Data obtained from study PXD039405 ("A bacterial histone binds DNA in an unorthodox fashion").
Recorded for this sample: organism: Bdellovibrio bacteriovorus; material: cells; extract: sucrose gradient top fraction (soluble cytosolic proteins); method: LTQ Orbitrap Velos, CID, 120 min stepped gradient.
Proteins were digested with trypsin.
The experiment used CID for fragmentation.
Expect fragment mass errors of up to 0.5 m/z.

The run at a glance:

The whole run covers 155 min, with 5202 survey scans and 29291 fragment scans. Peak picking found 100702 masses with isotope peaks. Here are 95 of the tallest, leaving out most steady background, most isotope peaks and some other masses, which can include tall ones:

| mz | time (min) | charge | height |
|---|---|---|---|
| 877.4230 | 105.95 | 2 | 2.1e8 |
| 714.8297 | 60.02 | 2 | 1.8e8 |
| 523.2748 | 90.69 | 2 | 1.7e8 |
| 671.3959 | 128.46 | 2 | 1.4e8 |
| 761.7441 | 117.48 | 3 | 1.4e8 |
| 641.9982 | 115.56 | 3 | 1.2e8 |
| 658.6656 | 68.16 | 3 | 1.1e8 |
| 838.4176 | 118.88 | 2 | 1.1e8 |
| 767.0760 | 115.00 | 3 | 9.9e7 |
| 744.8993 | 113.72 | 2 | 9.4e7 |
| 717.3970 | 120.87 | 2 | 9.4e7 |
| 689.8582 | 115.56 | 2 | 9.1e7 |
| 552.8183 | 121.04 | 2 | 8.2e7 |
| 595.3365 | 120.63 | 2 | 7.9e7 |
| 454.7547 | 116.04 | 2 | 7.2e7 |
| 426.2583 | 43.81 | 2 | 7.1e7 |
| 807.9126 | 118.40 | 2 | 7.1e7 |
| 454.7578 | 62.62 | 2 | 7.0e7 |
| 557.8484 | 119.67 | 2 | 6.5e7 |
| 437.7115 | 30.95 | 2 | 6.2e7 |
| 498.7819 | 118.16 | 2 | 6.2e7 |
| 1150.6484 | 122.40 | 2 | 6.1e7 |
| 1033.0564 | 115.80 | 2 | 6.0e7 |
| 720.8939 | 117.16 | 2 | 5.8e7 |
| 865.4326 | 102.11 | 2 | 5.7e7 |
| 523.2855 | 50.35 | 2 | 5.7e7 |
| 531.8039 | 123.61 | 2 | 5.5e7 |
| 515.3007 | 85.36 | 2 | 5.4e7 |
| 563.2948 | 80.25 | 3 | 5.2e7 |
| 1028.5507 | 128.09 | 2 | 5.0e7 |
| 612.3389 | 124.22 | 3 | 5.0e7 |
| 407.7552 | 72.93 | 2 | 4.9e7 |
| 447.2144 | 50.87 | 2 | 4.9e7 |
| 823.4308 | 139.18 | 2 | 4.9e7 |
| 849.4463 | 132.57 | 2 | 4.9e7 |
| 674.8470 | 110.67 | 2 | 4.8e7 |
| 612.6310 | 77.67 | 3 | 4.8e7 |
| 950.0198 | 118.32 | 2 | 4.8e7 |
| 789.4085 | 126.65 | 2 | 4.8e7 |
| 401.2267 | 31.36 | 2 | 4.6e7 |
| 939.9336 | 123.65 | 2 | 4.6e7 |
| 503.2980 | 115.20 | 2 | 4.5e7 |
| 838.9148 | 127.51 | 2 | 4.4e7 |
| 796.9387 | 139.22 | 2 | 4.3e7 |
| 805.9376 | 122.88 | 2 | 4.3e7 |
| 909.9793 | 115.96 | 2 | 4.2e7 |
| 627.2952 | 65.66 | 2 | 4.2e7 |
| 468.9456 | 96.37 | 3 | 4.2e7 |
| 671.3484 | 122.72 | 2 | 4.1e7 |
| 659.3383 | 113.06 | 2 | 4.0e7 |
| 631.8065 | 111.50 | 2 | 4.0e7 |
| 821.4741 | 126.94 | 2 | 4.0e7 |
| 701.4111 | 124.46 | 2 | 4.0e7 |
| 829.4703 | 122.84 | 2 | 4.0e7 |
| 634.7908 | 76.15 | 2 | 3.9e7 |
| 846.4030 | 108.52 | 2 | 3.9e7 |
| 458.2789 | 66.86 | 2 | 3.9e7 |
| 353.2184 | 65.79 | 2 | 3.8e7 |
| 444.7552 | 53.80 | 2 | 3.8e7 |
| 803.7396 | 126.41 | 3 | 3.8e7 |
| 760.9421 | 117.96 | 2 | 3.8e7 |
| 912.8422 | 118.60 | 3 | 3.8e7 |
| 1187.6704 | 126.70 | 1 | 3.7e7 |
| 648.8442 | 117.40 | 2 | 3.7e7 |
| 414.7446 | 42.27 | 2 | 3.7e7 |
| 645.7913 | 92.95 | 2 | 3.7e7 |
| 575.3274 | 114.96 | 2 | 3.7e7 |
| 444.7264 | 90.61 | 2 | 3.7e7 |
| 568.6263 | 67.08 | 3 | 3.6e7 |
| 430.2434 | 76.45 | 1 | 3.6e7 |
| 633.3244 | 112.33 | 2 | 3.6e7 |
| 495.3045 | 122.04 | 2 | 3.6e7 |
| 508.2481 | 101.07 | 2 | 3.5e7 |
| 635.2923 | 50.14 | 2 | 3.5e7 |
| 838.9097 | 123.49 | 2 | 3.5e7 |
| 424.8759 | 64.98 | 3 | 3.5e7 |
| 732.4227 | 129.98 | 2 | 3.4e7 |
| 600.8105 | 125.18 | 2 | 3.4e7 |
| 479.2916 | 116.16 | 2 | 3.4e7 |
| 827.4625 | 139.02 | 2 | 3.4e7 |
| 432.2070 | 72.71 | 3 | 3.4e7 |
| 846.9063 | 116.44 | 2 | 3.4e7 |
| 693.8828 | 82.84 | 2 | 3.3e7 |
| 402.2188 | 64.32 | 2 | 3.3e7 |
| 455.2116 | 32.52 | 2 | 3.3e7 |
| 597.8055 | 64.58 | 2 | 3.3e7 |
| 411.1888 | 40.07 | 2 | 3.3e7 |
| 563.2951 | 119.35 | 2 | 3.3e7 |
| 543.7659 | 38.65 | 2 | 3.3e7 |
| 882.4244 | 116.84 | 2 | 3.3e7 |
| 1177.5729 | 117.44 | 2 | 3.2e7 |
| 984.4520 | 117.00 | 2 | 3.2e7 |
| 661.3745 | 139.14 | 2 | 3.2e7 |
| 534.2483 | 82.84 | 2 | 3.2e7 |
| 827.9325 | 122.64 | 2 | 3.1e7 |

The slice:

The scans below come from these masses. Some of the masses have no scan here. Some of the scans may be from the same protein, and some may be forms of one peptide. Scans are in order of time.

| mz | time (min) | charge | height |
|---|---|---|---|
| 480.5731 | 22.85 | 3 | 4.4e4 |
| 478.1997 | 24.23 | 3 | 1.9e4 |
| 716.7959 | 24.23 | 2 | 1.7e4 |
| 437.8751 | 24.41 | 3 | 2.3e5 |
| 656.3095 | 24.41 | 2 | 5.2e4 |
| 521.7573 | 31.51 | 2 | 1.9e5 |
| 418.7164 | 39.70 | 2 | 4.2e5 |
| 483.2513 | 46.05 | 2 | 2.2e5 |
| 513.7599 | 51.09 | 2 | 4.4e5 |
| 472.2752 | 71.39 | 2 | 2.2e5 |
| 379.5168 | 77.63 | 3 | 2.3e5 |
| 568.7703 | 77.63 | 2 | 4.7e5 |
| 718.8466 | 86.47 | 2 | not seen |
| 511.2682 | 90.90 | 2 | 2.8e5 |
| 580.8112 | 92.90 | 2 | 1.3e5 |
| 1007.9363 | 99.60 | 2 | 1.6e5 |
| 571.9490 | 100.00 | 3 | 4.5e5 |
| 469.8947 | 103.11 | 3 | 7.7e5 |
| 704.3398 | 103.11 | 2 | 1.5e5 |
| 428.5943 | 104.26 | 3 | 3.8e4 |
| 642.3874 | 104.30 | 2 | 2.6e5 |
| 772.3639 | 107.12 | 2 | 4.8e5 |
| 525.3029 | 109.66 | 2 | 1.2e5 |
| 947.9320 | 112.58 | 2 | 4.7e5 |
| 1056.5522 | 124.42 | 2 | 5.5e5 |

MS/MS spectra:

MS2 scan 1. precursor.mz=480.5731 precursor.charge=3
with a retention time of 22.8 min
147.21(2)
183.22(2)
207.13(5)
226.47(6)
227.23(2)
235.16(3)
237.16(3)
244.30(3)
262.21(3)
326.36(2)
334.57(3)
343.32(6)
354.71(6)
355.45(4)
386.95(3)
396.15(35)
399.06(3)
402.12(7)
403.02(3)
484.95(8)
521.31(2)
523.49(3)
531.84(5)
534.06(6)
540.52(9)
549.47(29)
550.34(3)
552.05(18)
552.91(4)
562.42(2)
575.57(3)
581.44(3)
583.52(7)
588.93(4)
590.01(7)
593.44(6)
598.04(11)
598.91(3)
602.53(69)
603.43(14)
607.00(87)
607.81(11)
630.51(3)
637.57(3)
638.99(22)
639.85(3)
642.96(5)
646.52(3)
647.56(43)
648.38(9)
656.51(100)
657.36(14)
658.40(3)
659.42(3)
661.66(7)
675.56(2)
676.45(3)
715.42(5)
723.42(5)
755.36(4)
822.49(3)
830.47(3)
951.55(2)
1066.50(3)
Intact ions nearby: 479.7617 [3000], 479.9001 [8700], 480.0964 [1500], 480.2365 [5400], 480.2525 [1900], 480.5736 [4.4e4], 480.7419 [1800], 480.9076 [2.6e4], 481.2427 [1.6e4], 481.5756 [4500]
Matches: {"KVDEGRPHC[Carbamidomethyl]VDK": "99%"}
Source protein: Carbamoyl-phosphate synthase (carB, Q6MPJ5)
Peak identities: 147.21 y1 | 262.21 y2 | 484.95 y8++ | 521.31 y4 | 540.52 b9++ or y9-H2O++ | 549.47 y9++ | 590.01 b10++ | 598.04 y10-H2O++ | 607.00 y10++ | 647.56 b11++ | 656.51 y11++ | 755.36 y6

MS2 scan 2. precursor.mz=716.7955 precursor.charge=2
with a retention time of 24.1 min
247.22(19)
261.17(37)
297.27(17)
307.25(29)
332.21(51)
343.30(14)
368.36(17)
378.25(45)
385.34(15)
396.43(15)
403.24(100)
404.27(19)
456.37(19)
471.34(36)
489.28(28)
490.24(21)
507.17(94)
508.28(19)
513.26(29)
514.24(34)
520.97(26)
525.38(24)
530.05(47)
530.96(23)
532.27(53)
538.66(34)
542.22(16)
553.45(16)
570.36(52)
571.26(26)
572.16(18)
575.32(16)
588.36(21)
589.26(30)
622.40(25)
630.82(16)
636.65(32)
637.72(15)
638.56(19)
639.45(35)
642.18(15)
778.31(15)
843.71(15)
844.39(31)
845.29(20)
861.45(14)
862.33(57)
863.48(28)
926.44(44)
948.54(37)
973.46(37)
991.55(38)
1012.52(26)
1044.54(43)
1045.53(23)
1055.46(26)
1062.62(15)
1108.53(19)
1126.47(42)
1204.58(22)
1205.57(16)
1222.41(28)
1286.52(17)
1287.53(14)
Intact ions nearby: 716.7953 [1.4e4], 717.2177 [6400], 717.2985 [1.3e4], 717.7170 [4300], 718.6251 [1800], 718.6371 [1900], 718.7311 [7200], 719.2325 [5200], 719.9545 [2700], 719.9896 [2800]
Matches: {"EYQSM[Oxidation]RDEAC[Carbamidomethyl]K": "99%"}
Source protein: Carbamoyl-phosphate synthase (carB, Q6MPJ5)
Peak identities: 307.25 y2 | 378.25 y3 | 403.24 b3-H2O | 489.28 y4-H2O | 507.17 y4 or y8++ | 508.28 b4 | 622.40 y5 | 778.31 y6 | 926.44 b7 | 1012.52 y8 | 1055.46 b8 | 1108.53 b9-H2O | 1126.47 b9 | 1286.52 b10 | 1287.53 b10 13C

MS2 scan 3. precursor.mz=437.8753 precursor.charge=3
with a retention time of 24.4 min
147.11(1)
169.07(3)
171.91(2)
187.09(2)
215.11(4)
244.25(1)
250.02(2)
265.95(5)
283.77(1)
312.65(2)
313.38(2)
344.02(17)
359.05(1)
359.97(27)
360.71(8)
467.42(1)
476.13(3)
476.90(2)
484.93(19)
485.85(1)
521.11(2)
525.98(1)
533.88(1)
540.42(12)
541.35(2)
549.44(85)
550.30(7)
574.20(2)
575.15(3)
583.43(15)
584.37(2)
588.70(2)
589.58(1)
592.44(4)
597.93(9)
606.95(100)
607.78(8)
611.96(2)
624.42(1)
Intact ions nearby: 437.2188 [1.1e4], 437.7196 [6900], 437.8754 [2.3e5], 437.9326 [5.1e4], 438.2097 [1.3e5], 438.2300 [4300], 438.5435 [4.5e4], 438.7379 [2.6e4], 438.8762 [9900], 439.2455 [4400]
Against scan 1, the neutral mass is about 128.09 Da lighter. Recurring here: scan 1's y4, y8++, y9++ and y10++. Moved by the same mass, divided by the ion's charge: that scan's b11++ to 583.43 (b10++ here).
Matches: {"VDEGRPHC[Carbamidomethyl]VDK": "98%"}
Source protein: Carbamoyl-phosphate synthase (carB, Q6MPJ5)
Peak identities: 187.09 a2 | 215.11 b2 | 344.02 b3 | 484.93 y8++ | 521.11 y4 | 540.42 y9-H2O++ | 549.44 y9++ | 574.20 b10-H2O++ | 583.43 b10++ | 597.93 y10-H2O++ | 606.95 y10++

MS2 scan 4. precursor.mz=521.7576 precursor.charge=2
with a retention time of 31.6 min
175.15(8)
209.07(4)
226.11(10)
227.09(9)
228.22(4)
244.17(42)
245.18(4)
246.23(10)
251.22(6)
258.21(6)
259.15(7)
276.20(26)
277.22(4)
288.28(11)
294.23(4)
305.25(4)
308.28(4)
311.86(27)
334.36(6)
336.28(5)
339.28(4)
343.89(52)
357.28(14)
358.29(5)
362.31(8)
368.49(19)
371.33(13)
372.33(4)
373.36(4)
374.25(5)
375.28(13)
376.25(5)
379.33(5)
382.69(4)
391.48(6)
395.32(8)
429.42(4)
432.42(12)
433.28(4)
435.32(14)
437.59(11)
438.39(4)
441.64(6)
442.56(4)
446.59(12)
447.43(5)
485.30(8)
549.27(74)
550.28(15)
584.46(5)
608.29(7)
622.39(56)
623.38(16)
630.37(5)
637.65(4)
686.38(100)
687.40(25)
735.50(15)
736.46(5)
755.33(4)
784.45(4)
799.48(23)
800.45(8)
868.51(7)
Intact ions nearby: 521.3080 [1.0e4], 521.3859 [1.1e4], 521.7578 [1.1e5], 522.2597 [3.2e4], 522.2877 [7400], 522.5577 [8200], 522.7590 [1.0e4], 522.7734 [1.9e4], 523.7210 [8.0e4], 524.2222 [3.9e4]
Matches: {"DQIHNM[Oxidation]IR": "99%"}
Source protein: protein-glutamate O-methyltransferase (cheR, Q6MHS2)
Peak identities: 175.15 y1 | 226.11 b2-H2O | 244.17 b2 | 288.28 y2 | 339.28 b3-H2O | 343.89 y5++ | 357.28 b3 | 358.29 b3 13C | 435.32 y3 | 549.27 y4 | 550.28 y4 13C | 608.29 b5 | 686.38 y5 | 687.40 y5 13C | 755.33 b6 | 799.48 y6 | 800.45 y6 13C | 868.51 b7

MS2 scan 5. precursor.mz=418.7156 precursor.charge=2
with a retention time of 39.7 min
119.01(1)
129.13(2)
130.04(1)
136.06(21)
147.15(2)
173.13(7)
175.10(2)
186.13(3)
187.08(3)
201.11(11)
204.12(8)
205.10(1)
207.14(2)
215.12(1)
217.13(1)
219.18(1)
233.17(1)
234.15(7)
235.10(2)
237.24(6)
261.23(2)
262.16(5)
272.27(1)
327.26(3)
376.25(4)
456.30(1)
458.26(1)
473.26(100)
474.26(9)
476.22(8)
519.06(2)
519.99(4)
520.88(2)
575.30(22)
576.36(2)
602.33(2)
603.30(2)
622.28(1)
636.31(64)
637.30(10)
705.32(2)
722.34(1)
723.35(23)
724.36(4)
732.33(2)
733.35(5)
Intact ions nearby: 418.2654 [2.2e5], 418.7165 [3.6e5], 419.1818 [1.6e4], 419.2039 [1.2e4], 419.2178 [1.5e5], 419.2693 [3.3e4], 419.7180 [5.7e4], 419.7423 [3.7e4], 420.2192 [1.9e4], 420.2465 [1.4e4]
Matches: {"ISYPNSR": "99%"}
Source protein: Carbamoyl-phosphate synthase (carB, Q6MPJ5)
Peak identities: 136.06 imm(Y) | 173.13 a2 | 201.11 b2 | 237.24 y4++ | 262.16 y2 | 376.25 y3 | 473.26 y4 | 474.26 y4 13C | 575.30 b5 | 576.36 b5 13C | 636.31 y5 | 637.30 y5 13C | 705.32 y6-H2O | 723.35 y6 | 724.36 y6 13C

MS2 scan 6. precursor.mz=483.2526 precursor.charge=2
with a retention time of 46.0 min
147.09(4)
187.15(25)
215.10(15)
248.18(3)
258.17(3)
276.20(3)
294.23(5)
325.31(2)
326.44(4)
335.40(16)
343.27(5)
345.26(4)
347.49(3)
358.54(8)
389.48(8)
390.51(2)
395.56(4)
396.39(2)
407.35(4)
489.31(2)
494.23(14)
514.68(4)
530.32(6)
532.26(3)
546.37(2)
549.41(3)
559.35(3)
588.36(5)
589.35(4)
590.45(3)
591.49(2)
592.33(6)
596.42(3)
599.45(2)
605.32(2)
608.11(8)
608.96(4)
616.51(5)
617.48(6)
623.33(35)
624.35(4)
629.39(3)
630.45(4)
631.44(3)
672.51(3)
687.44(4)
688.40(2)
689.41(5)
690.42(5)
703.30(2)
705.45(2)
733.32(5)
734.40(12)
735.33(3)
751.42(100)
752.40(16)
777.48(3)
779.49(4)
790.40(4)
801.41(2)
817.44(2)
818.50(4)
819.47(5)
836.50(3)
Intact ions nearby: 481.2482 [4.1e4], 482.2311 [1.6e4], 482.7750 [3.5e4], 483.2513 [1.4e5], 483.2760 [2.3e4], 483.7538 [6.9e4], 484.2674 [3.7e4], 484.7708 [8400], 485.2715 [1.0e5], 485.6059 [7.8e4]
Matches: {"TLQESLM[Oxidation]K": "99%"}
Source protein: Carbamoyl-phosphate synthase (carB, Q6MPJ5)
Peak identities: 147.09 y1 | 187.15 a2 | 215.10 b2 | 276.20 y2-H2O | 294.23 y2 | 325.31 b3-H2O | 343.27 b3 | 407.35 y3 | 494.23 y4 | 559.35 b5 | 605.32 y5-H2O | 623.33 y5 | 624.35 y5 13C | 672.51 b6 | 734.40 y6-NH3 | 735.33 y6-NH3 13C | 751.42 y6 | 752.40 y6 13C | 801.41 b7-H2O | 819.47 b7

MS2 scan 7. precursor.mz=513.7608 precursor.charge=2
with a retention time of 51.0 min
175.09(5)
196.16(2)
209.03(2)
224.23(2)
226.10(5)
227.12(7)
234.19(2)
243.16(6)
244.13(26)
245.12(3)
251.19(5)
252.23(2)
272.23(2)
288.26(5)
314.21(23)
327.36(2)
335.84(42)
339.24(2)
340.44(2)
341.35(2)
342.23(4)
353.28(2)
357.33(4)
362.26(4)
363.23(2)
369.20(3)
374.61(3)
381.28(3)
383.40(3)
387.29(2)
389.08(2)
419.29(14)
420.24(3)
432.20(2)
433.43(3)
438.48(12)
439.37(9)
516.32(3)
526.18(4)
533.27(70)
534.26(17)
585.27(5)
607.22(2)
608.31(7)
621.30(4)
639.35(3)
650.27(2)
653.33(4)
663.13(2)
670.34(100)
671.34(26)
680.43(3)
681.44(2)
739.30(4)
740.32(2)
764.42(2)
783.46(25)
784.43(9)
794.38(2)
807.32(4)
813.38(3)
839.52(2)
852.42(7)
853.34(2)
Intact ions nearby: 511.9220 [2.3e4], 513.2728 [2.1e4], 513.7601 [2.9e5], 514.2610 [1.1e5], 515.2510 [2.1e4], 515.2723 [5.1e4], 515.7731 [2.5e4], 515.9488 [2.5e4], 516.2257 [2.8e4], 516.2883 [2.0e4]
Compared with scan 4, the neutral mass is about 15.99 Da lighter. The peaks in common include scan 4's b2, b3, b5, y1 and y2. Moved by the same mass: that scan's b6 to 739.30, b7 to 852.42, y3 to 419.29, y4 to 533.27, y5 to 670.34.
Matches: {"DQIHNMIR": "99%"}
Source protein: protein-glutamate O-methyltransferase (cheR, Q6MHS2)
Peak identities: 175.09 y1 | 226.10 b2-H2O | 227.12 b2-NH3 | 244.13 b2 | 288.26 y2 | 335.84 y5++ | 339.24 b3-H2O | 357.33 b3 | 419.29 y3 | 420.24 y3 13C | 516.32 y4-NH3 | 533.27 y4 | 534.26 y4 13C | 608.31 b5 | 653.33 y5-NH3 | 670.34 y5 | 671.34 y5 13C | 739.30 b6 | 740.32 b6 13C | 783.46 y6 | 784.43 y6 13C | 852.42 b7 | 853.34 b7 13C

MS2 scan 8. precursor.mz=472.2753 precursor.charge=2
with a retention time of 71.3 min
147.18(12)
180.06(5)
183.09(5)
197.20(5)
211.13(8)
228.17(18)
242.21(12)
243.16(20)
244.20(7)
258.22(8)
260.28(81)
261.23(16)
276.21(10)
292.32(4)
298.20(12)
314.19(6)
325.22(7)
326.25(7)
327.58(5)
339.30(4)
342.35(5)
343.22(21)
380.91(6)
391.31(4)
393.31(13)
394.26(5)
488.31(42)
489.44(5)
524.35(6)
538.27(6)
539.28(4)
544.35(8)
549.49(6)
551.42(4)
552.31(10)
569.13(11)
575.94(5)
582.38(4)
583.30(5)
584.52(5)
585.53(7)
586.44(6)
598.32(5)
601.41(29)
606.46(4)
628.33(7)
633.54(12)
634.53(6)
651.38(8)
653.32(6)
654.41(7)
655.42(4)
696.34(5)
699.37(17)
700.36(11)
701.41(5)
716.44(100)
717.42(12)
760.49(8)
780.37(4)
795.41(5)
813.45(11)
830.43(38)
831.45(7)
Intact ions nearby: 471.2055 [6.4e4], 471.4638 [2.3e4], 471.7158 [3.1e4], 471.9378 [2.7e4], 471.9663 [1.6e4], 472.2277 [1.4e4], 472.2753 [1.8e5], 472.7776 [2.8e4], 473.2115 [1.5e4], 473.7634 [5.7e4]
Matches: {"LNDLIVEK": "99%"}
Source protein: Uncharacterized protein (Bd3477, Q6MHR3)
Peak identities: 147.18 y1 | 211.13 b2-NH3 | 228.17 b2 | 258.22 y2-H2O | 276.21 y2 | 325.22 b3-H2O | 343.22 b3 | 488.31 y4 | 489.44 y4 13C | 551.42 b5-H2O | 552.31 b5-NH3 | 583.30 y5-H2O | 601.41 y5 | 651.38 b6-NH3 | 699.37 y6-NH3 | 716.44 y6 | 717.42 y6 13C | 780.37 b7-NH3 | 813.45 y7-NH3 | 830.43 y7 | 831.45 y7 13C

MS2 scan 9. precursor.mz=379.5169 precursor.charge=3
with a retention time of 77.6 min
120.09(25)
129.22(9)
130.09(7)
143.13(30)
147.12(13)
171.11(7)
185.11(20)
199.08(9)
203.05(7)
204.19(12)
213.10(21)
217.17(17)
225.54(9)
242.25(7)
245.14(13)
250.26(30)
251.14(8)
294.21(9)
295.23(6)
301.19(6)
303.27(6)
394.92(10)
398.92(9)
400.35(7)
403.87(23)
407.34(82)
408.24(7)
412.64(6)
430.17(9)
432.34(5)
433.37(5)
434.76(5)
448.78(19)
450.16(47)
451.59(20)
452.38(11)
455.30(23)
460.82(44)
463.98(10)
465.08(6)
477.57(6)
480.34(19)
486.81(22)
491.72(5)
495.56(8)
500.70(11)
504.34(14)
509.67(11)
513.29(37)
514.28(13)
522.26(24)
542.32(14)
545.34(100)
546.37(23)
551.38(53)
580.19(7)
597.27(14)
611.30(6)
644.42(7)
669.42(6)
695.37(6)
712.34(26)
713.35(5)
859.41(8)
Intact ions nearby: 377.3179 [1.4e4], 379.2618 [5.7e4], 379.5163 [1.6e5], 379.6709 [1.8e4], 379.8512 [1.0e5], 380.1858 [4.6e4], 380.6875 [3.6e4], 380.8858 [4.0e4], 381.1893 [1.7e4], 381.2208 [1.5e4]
Matches: {"ESNHFDFLK": "99%"}
Source protein: protein-glutamate O-methyltransferase (cheR, Q6MHS2)
Peak identities: 120.09 imm(F) | 129.22 y1-H2O | 147.12 y1 | 199.08 b2-H2O | 204.19 y3++ | 217.17 b2 | 242.25 y2-H2O | 303.27 a3 | 394.92 y6-H2O++ | 403.87 y6++ | 407.34 y3 | 408.24 y3 13C | 450.16 b4-H2O | 460.82 y7++ | 486.81 b8-H2O++ | 504.34 y8++ or y4-H2O | 522.26 y4 | 597.27 b5-H2O | 669.42 y5 | 712.34 b6-H2O | 859.41 b7-H2O

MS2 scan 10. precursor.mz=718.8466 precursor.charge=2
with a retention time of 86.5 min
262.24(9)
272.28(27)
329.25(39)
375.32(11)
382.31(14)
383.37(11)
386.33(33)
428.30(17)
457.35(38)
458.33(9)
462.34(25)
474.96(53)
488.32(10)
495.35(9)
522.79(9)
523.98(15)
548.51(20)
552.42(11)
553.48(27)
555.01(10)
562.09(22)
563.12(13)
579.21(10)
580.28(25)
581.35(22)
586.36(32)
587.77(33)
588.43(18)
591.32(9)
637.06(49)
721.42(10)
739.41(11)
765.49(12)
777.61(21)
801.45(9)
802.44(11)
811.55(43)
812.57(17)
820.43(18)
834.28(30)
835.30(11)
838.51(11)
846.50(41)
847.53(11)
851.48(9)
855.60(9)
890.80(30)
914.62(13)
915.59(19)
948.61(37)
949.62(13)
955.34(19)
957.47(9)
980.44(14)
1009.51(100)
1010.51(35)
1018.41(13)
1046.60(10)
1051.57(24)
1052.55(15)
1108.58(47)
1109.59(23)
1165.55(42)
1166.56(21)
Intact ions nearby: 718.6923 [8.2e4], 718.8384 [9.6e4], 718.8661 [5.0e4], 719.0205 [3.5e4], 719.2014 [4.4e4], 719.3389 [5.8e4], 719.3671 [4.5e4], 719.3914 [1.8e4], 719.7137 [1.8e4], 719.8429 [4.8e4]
Matches: {"NDVVYM[Oxidation]LEANPR": "99%"}
Source protein: Carbamoyl-phosphate synthase (carB, Q6MPJ5)
Peak identities: 272.28 y2 | 329.25 b3 | 386.33 y3 | 428.30 b4 | 457.35 y4 | 458.33 y4 13C | 555.01 y9++ | 586.36 y5 | 591.32 b5 | 721.42 b6-NH3 | 846.50 y7 | 847.53 y7 13C | 851.48 b7 | 980.44 b8 | 1009.51 y8 | 1010.51 y8 13C | 1051.57 b9 | 1052.55 b9 13C | 1108.58 y9 | 1109.59 y9 13C | 1165.55 b10 | 1166.56 b10 13C

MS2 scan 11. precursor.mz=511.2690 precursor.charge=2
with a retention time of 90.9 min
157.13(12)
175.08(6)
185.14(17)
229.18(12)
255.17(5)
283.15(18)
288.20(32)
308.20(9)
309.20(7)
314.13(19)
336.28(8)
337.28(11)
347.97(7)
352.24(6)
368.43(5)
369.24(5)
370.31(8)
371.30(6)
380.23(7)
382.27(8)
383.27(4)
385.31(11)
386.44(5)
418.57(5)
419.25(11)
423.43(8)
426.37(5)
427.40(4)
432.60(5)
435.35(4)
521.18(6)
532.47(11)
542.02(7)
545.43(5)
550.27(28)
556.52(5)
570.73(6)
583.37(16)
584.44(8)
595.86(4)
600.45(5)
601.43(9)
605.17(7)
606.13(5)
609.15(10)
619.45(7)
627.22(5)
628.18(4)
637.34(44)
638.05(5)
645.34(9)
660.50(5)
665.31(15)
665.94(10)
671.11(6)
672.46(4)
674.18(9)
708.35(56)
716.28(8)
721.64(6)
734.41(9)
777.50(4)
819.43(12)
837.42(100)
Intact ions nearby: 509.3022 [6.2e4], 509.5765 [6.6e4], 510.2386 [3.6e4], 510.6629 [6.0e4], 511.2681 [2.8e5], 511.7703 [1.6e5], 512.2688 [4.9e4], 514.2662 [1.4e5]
Matches: {"AIEASFDIR": "99%"}
Source protein: Carbamoyl-phosphate synthase (carB, Q6MPJ5)
Peak identities: 157.13 a2 or y1-H2O | 175.08 y1 | 185.14 b2 | 288.20 y2 | 314.13 b3 | 385.31 b4 | 419.25 y7++ | 550.27 y4 | 637.34 y5 | 708.35 y6 | 716.28 b7-H2O | 734.41 b7 | 819.43 y7-H2O or a8 | 837.42 y7

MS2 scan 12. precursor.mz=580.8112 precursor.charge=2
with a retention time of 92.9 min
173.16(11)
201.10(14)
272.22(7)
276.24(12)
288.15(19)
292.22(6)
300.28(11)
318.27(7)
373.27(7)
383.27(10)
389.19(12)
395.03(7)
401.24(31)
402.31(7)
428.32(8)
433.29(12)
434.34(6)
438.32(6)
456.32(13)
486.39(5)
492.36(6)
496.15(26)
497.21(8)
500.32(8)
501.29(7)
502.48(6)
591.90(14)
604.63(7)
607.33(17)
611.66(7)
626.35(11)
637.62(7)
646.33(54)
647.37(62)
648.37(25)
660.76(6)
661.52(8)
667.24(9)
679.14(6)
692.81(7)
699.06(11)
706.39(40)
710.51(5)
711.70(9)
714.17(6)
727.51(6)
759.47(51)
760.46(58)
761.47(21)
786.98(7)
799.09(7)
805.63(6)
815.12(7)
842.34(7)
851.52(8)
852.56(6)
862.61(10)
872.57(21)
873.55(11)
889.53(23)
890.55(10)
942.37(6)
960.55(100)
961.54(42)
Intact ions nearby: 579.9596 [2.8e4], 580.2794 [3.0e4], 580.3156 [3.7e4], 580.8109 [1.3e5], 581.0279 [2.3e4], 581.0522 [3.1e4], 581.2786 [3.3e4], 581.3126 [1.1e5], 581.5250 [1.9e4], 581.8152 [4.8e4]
Matches: {"TVAEIEELTR": "99%"}
Source protein: Carbamoyl-phosphate synthase (carB, Q6MPJ5)
Peak identities: 173.16 a2 | 201.10 b2 | 272.22 b3 | 276.24 y2 | 373.27 a4 | 383.27 b4-H2O | 389.19 y3 | 401.24 b4 | 402.31 b4 13C | 486.39 a5 | 500.32 y4-H2O | 647.37 y5 | 648.37 y5 13C | 760.46 y6 | 761.47 y6 13C | 872.57 y7-NH3 | 873.55 y7-NH3 13C | 889.53 y7 | 890.55 y7 13C | 960.55 y8 | 961.54 y8 13C

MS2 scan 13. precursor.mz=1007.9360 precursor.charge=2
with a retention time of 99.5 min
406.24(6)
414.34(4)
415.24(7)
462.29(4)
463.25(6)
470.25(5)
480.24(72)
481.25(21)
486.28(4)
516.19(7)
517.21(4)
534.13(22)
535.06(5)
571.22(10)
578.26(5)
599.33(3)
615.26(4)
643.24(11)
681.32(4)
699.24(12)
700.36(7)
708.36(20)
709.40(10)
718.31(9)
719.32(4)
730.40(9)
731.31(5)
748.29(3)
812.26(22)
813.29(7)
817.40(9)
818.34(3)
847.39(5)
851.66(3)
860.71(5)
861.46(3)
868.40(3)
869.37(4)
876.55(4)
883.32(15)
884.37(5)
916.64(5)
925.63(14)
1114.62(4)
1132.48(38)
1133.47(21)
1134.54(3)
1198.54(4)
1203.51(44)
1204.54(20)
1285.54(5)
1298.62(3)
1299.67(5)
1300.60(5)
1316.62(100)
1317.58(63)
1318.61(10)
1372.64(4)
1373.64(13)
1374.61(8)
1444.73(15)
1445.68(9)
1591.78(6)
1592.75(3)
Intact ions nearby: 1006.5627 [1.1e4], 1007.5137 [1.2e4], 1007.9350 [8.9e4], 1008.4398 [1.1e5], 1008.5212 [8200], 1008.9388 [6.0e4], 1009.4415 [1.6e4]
Matches: {"NERNESSSVEALGAM[Oxidation]EEF": "99%"}
Source protein: Carbamoyl-phosphate synthase (carB, Q6MPJ5)
Peak identities: 406.24 y3-H2O | 486.28 a4 | 571.22 y4 | 615.26 a5 | 643.24 b5 | 681.32 y6-H2O | 699.24 y6 | 700.36 y6 13C | 730.40 b6 | 731.31 b6 13C | 812.26 y7 | 813.29 y7 13C | 817.40 b7 | 818.34 b7 13C | 883.32 y8 | 884.37 y8 13C | 925.63 b17++ | 1114.62 b10-H2O | 1132.48 b10 | 1133.47 b10 13C | 1198.54 y11 | 1203.51 b11 | 1204.54 b11 13C | 1285.54 y12 | 1298.62 b12-H2O | 1299.67 b12-NH3 | 1300.60 b12-NH3 13C | 1316.62 b12 | 1317.58 b12 13C | 1372.64 y13 | 1373.64 b13 | 1374.61 b13 13C | 1444.73 b14 | 1445.68 b14 13C | 1591.78 b15 | 1592.75 b15 13C

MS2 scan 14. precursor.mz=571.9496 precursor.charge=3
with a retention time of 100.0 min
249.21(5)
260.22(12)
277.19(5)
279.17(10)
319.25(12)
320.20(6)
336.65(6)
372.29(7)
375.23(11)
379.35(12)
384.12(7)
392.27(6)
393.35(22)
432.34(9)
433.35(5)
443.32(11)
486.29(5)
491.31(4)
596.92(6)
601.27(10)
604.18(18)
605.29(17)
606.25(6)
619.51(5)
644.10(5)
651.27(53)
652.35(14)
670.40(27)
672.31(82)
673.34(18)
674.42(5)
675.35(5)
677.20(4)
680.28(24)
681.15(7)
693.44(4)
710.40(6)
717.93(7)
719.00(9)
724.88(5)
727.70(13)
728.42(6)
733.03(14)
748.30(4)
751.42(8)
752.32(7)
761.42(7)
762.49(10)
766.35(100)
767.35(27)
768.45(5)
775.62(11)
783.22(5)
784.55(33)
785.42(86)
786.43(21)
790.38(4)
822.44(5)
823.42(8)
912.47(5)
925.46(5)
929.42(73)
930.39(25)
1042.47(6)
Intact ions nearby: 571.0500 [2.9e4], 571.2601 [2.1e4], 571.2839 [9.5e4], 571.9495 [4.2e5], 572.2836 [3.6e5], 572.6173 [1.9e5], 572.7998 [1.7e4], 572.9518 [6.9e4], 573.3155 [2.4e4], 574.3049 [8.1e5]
Matches: {"KNEATGALYDFEDIK": "99%"}
Source protein: protein-glutamate O-methyltransferase (cheR, Q6MHS2)
Peak identities: 260.22 y2 | 336.65 b7++ | 372.29 b3 | 375.23 y3 | 393.35 b8++ | 443.32 b4 | 486.29 y4-H2O | 601.27 b6 | 651.27 y5 | 652.35 y5 13C | 670.40 b12++ | 672.31 b7 or y12++ | 719.00 b13-H2O++ | 748.30 y6-H2O | 766.35 y6 | 767.35 y6 13C | 784.55 b14++ | 785.42 b8 | 786.43 b8 13C | 929.42 y7 | 930.39 y7 13C | 1042.47 y8

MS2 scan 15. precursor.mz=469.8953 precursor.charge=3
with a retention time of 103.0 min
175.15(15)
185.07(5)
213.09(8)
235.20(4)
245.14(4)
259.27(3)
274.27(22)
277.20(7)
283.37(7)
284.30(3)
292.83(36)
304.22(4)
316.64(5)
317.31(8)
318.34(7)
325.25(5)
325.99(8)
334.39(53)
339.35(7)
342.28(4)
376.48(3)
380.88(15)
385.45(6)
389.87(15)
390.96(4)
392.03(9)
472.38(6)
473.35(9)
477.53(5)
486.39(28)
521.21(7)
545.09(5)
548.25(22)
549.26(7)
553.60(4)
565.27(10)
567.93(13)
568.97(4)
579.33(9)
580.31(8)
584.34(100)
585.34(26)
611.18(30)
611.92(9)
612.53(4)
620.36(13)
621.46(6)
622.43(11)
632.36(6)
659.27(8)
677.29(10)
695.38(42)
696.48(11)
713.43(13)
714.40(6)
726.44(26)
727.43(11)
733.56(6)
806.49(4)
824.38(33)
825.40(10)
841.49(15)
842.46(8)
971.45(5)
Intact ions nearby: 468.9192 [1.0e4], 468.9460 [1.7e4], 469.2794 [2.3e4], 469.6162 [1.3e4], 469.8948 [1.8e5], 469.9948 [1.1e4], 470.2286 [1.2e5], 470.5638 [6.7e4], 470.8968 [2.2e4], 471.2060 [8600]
Matches: {"FRDEFEFYVR": "99%"}
Source protein: NADH-quinone oxidoreductase subunit F (nuoF, Q6MIR7)
Peak identities: 175.15 y1 | 274.27 y2 | 292.83 y4++ | 304.22 b2 | 486.39 b7++ or y7-H2O++ | 548.25 b4 | 549.26 b4 13C | 567.93 b8++ | 584.34 y4 | 585.34 y4 13C | 677.29 b5-H2O | 695.38 b5 | 696.48 b5 13C | 713.43 y5 | 714.40 y5 13C | 824.38 b6 | 825.40 b6 13C | 971.45 b7

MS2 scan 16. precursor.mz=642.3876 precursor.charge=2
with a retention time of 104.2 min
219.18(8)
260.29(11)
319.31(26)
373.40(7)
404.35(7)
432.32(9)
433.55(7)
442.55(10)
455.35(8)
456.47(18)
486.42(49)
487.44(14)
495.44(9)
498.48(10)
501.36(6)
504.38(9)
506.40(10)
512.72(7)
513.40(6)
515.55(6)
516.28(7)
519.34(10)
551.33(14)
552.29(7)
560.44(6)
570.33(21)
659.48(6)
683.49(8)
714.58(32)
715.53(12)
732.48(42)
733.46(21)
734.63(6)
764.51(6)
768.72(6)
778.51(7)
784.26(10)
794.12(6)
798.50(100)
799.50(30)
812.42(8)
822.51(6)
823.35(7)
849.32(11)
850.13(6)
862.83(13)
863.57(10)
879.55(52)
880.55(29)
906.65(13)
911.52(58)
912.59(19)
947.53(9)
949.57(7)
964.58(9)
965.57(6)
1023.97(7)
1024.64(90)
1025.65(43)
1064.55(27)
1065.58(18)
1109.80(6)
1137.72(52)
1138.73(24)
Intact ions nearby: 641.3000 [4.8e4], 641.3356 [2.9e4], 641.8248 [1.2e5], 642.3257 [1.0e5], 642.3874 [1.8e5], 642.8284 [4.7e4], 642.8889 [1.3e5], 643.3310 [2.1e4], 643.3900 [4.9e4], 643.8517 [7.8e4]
Matches: {"GRLQDIDLLIK": "99%"}
Source protein: NADH-quinone oxidoreductase subunit F (nuoF, Q6MIR7)
Peak identities: 260.29 y2 | 373.40 y3 | 455.35 b4 | 456.47 b8++ | 486.42 y4 | 487.44 y4 13C | 570.33 b5 | 683.49 b6 | 714.58 y6 | 715.53 y6 13C | 798.50 b7 | 799.50 b7 13C | 911.52 b8 | 912.59 b8 13C | 1024.64 b9 | 1025.65 b9 13C | 1109.80 a10 | 1137.72 b10 | 1138.73 b10 13C

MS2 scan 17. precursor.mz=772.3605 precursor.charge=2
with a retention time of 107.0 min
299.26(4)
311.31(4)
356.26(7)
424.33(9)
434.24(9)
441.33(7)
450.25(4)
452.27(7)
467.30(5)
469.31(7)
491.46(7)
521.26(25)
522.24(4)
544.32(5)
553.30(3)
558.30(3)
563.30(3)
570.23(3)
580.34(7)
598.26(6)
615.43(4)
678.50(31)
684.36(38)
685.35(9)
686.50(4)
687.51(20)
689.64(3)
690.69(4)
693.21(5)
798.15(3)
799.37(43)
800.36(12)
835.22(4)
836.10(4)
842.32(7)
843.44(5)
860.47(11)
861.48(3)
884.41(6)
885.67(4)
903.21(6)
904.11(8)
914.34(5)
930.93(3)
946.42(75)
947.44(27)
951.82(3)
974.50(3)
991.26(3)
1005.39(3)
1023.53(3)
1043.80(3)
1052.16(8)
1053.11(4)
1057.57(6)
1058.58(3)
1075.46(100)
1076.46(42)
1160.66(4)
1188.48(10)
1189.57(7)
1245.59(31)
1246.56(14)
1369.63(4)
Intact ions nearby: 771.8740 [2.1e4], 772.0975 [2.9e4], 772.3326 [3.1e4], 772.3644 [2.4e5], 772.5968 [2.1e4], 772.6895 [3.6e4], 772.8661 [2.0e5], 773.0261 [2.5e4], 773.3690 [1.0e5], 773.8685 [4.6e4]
Matches: {"IGQGIEFDYSC[Carbamidomethyl]VR": "99%"}
Source protein: Carbamoyl-phosphate synthase (carB, Q6MPJ5)
Peak identities: 299.26 b3 | 356.26 b4 | 434.24 y3 | 441.33 a5 | 452.27 b5-NH3 | 469.31 b5 | 521.26 y4 | 522.24 y4 13C | 580.34 b6-H2O | 598.26 b6 | 678.50 y11-H2O++ | 684.36 y5 | 685.35 y5 13C | 687.51 y11++ | 799.37 y6 | 800.36 y6 13C | 860.47 b8 | 861.48 b8 13C | 946.42 y7 | 947.44 y7 13C | 1023.53 b9 | 1057.57 y8-H2O | 1058.58 y8-H2O 13C | 1075.46 y8 | 1076.46 y8 13C | 1188.48 y9 | 1189.57 y9 13C | 1245.59 y10 | 1246.56 y10 13C | 1369.63 b12

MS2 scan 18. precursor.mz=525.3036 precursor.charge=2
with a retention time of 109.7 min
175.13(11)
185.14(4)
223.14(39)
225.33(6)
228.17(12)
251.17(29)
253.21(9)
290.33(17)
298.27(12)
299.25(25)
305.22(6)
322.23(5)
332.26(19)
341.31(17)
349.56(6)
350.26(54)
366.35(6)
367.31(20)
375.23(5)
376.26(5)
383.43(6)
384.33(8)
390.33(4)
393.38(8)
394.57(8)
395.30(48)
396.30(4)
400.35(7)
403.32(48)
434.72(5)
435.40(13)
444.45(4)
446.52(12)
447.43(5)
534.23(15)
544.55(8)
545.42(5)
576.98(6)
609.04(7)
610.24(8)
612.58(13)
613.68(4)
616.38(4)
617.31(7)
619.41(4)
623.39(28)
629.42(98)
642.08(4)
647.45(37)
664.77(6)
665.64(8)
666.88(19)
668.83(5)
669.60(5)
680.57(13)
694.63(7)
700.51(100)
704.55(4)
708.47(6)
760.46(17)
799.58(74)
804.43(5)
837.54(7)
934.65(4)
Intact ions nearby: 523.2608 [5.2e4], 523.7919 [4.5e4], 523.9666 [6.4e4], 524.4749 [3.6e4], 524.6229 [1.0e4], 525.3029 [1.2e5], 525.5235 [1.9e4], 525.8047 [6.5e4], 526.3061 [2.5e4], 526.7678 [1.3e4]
Matches: {"SYVAILIDR": "99%"}
Source protein: Uncharacterized protein (Bd3477, Q6MHR3)
Peak identities: 175.13 y1 | 223.14 a2 | 251.17 b2 | 290.33 y2 | 322.23 a3 | 332.26 b3-H2O | 350.26 b3 | 400.35 y7++ | 403.32 y3 | 534.23 b5 | 619.41 a6 | 629.42 y5 | 647.45 b6 | 700.51 y6 | 760.46 b7 | 799.58 y7

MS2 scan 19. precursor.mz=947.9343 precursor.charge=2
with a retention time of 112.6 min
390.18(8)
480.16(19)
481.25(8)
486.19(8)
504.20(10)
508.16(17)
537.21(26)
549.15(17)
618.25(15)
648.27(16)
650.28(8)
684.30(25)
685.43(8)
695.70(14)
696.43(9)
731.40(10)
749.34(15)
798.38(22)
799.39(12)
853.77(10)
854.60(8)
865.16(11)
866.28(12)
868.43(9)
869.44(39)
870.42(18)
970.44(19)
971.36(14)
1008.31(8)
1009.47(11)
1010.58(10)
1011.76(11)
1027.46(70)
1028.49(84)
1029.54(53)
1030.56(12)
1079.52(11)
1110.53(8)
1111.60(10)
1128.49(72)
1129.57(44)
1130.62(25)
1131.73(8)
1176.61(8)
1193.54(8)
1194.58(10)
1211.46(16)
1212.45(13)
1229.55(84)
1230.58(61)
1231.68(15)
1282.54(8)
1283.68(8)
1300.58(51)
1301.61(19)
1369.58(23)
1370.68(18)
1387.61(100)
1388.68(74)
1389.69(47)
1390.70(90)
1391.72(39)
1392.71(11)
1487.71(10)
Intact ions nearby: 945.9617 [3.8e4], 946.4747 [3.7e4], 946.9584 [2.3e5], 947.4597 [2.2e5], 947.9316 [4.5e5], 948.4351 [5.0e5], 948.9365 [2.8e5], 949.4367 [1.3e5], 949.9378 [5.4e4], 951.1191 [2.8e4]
Matches: {"MGYGVSATTGTANFFNEK": "99%"}
Source protein: Carbamoyl-phosphate synthase (carB, Q6MPJ5)
Peak identities: 390.18 y3 | 480.16 a5 | 508.16 b5 | 537.21 y4 | 648.27 b7-H2O | 684.30 y5 | 685.43 y5 13C | 749.34 b8-H2O | 798.38 y6 | 799.39 y6 13C | 868.43 b9 | 869.44 y7 | 870.42 y7 13C | 970.44 y8 | 971.36 y8 13C | 1008.31 b11-H2O | 1009.47 y9-H2O | 1027.46 y9 | 1079.52 b12-H2O | 1110.53 y10-H2O | 1128.49 y10 | 1129.57 y10 13C | 1193.54 b13-H2O | 1211.46 b13 | 1212.45 b13 13C | 1229.55 y11 | 1230.58 y11 13C | 1282.54 y12-H2O | 1283.68 y12-NH3 | 1300.58 y12 | 1301.61 y12 13C | 1369.58 y13-H2O | 1370.68 y13-H2O 13C | 1387.61 y13 | 1388.68 y13 13C | 1487.71 b15-H2O

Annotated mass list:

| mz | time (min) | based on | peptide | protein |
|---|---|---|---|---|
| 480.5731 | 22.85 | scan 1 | KVDEGRPHC[Carbamidomethyl]VDK | carB |
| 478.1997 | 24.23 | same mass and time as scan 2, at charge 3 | EYQSM[Oxidation]RDEAC[Carbamidomethyl]K | carB |
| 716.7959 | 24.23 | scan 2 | EYQSM[Oxidation]RDEAC[Carbamidomethyl]K | carB |
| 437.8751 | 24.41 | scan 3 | VDEGRPHC[Carbamidomethyl]VDK | carB |
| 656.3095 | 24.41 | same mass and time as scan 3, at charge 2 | VDEGRPHC[Carbamidomethyl]VDK | carB |
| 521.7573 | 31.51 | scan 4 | DQIHNM[Oxidation]IR | cheR |
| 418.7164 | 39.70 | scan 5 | ISYPNSR | carB |
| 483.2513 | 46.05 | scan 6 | TLQESLM[Oxidation]K | carB |
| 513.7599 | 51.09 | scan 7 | DQIHNMIR | cheR |
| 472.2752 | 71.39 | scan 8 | LNDLIVEK | Uncharacterized protein (Q6MHR3) |
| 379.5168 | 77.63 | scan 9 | ESNHFDFLK | cheR |
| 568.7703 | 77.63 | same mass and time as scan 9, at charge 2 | ESNHFDFLK | cheR |
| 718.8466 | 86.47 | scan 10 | NDVVYM[Oxidation]LEANPR | carB |
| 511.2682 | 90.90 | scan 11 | AIEASFDIR | carB |
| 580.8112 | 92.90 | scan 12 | TVAEIEELTR | carB |
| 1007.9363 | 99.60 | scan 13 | NERNESSSVEALGAM[Oxidation]EEF | carB |
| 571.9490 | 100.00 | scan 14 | KNEATGALYDFEDIK | cheR |
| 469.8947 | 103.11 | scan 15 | FRDEFEFYVR | nuoF |
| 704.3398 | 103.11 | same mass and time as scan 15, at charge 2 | FRDEFEFYVR | nuoF |
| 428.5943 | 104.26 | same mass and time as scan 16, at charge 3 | GRLQDIDLLIK | nuoF |
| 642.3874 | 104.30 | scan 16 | GRLQDIDLLIK | nuoF |
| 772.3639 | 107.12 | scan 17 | IGQGIEFDYSC[Carbamidomethyl]VR | carB |
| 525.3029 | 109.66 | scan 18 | SYVAILIDR | Uncharacterized protein (Q6MHR3) |
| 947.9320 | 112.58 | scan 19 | MGYGVSATTGTANFFNEK | carB |
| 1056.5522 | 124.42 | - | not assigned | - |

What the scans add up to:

- Scans 1, 2, 3, 5, 6, 10, 11, 12, 13, 17 and 19: 11 peptides of Carbamoyl-phosphate synthase (carB, Q6MPJ5). These scans cover residues 260-270, 389-396, 418-424, 438-447, 560-572, 823-834, 958-975, 984-995, 1013-1021 and 1047-1064 of its 1064 residues.
- Scans 4, 7, 9 and 14: 3 peptides of protein-glutamate O-methyltransferase (cheR, Q6MHS2). These scans cover residues 6-20, 99-107 and 205-212 of its 289 residues.
- Scans 8 and 18: 2 peptides of Uncharacterized protein (Bd3477, Q6MHR3). These scans cover residues 46-53 and 102-110 of its 193 residues.
- Scans 15 and 16: 2 peptides of NADH-quinone oxidoreductase subunit F (nuoF, Q6MIR7). These scans cover residues 367-377 and 405-414 of its 430 residues.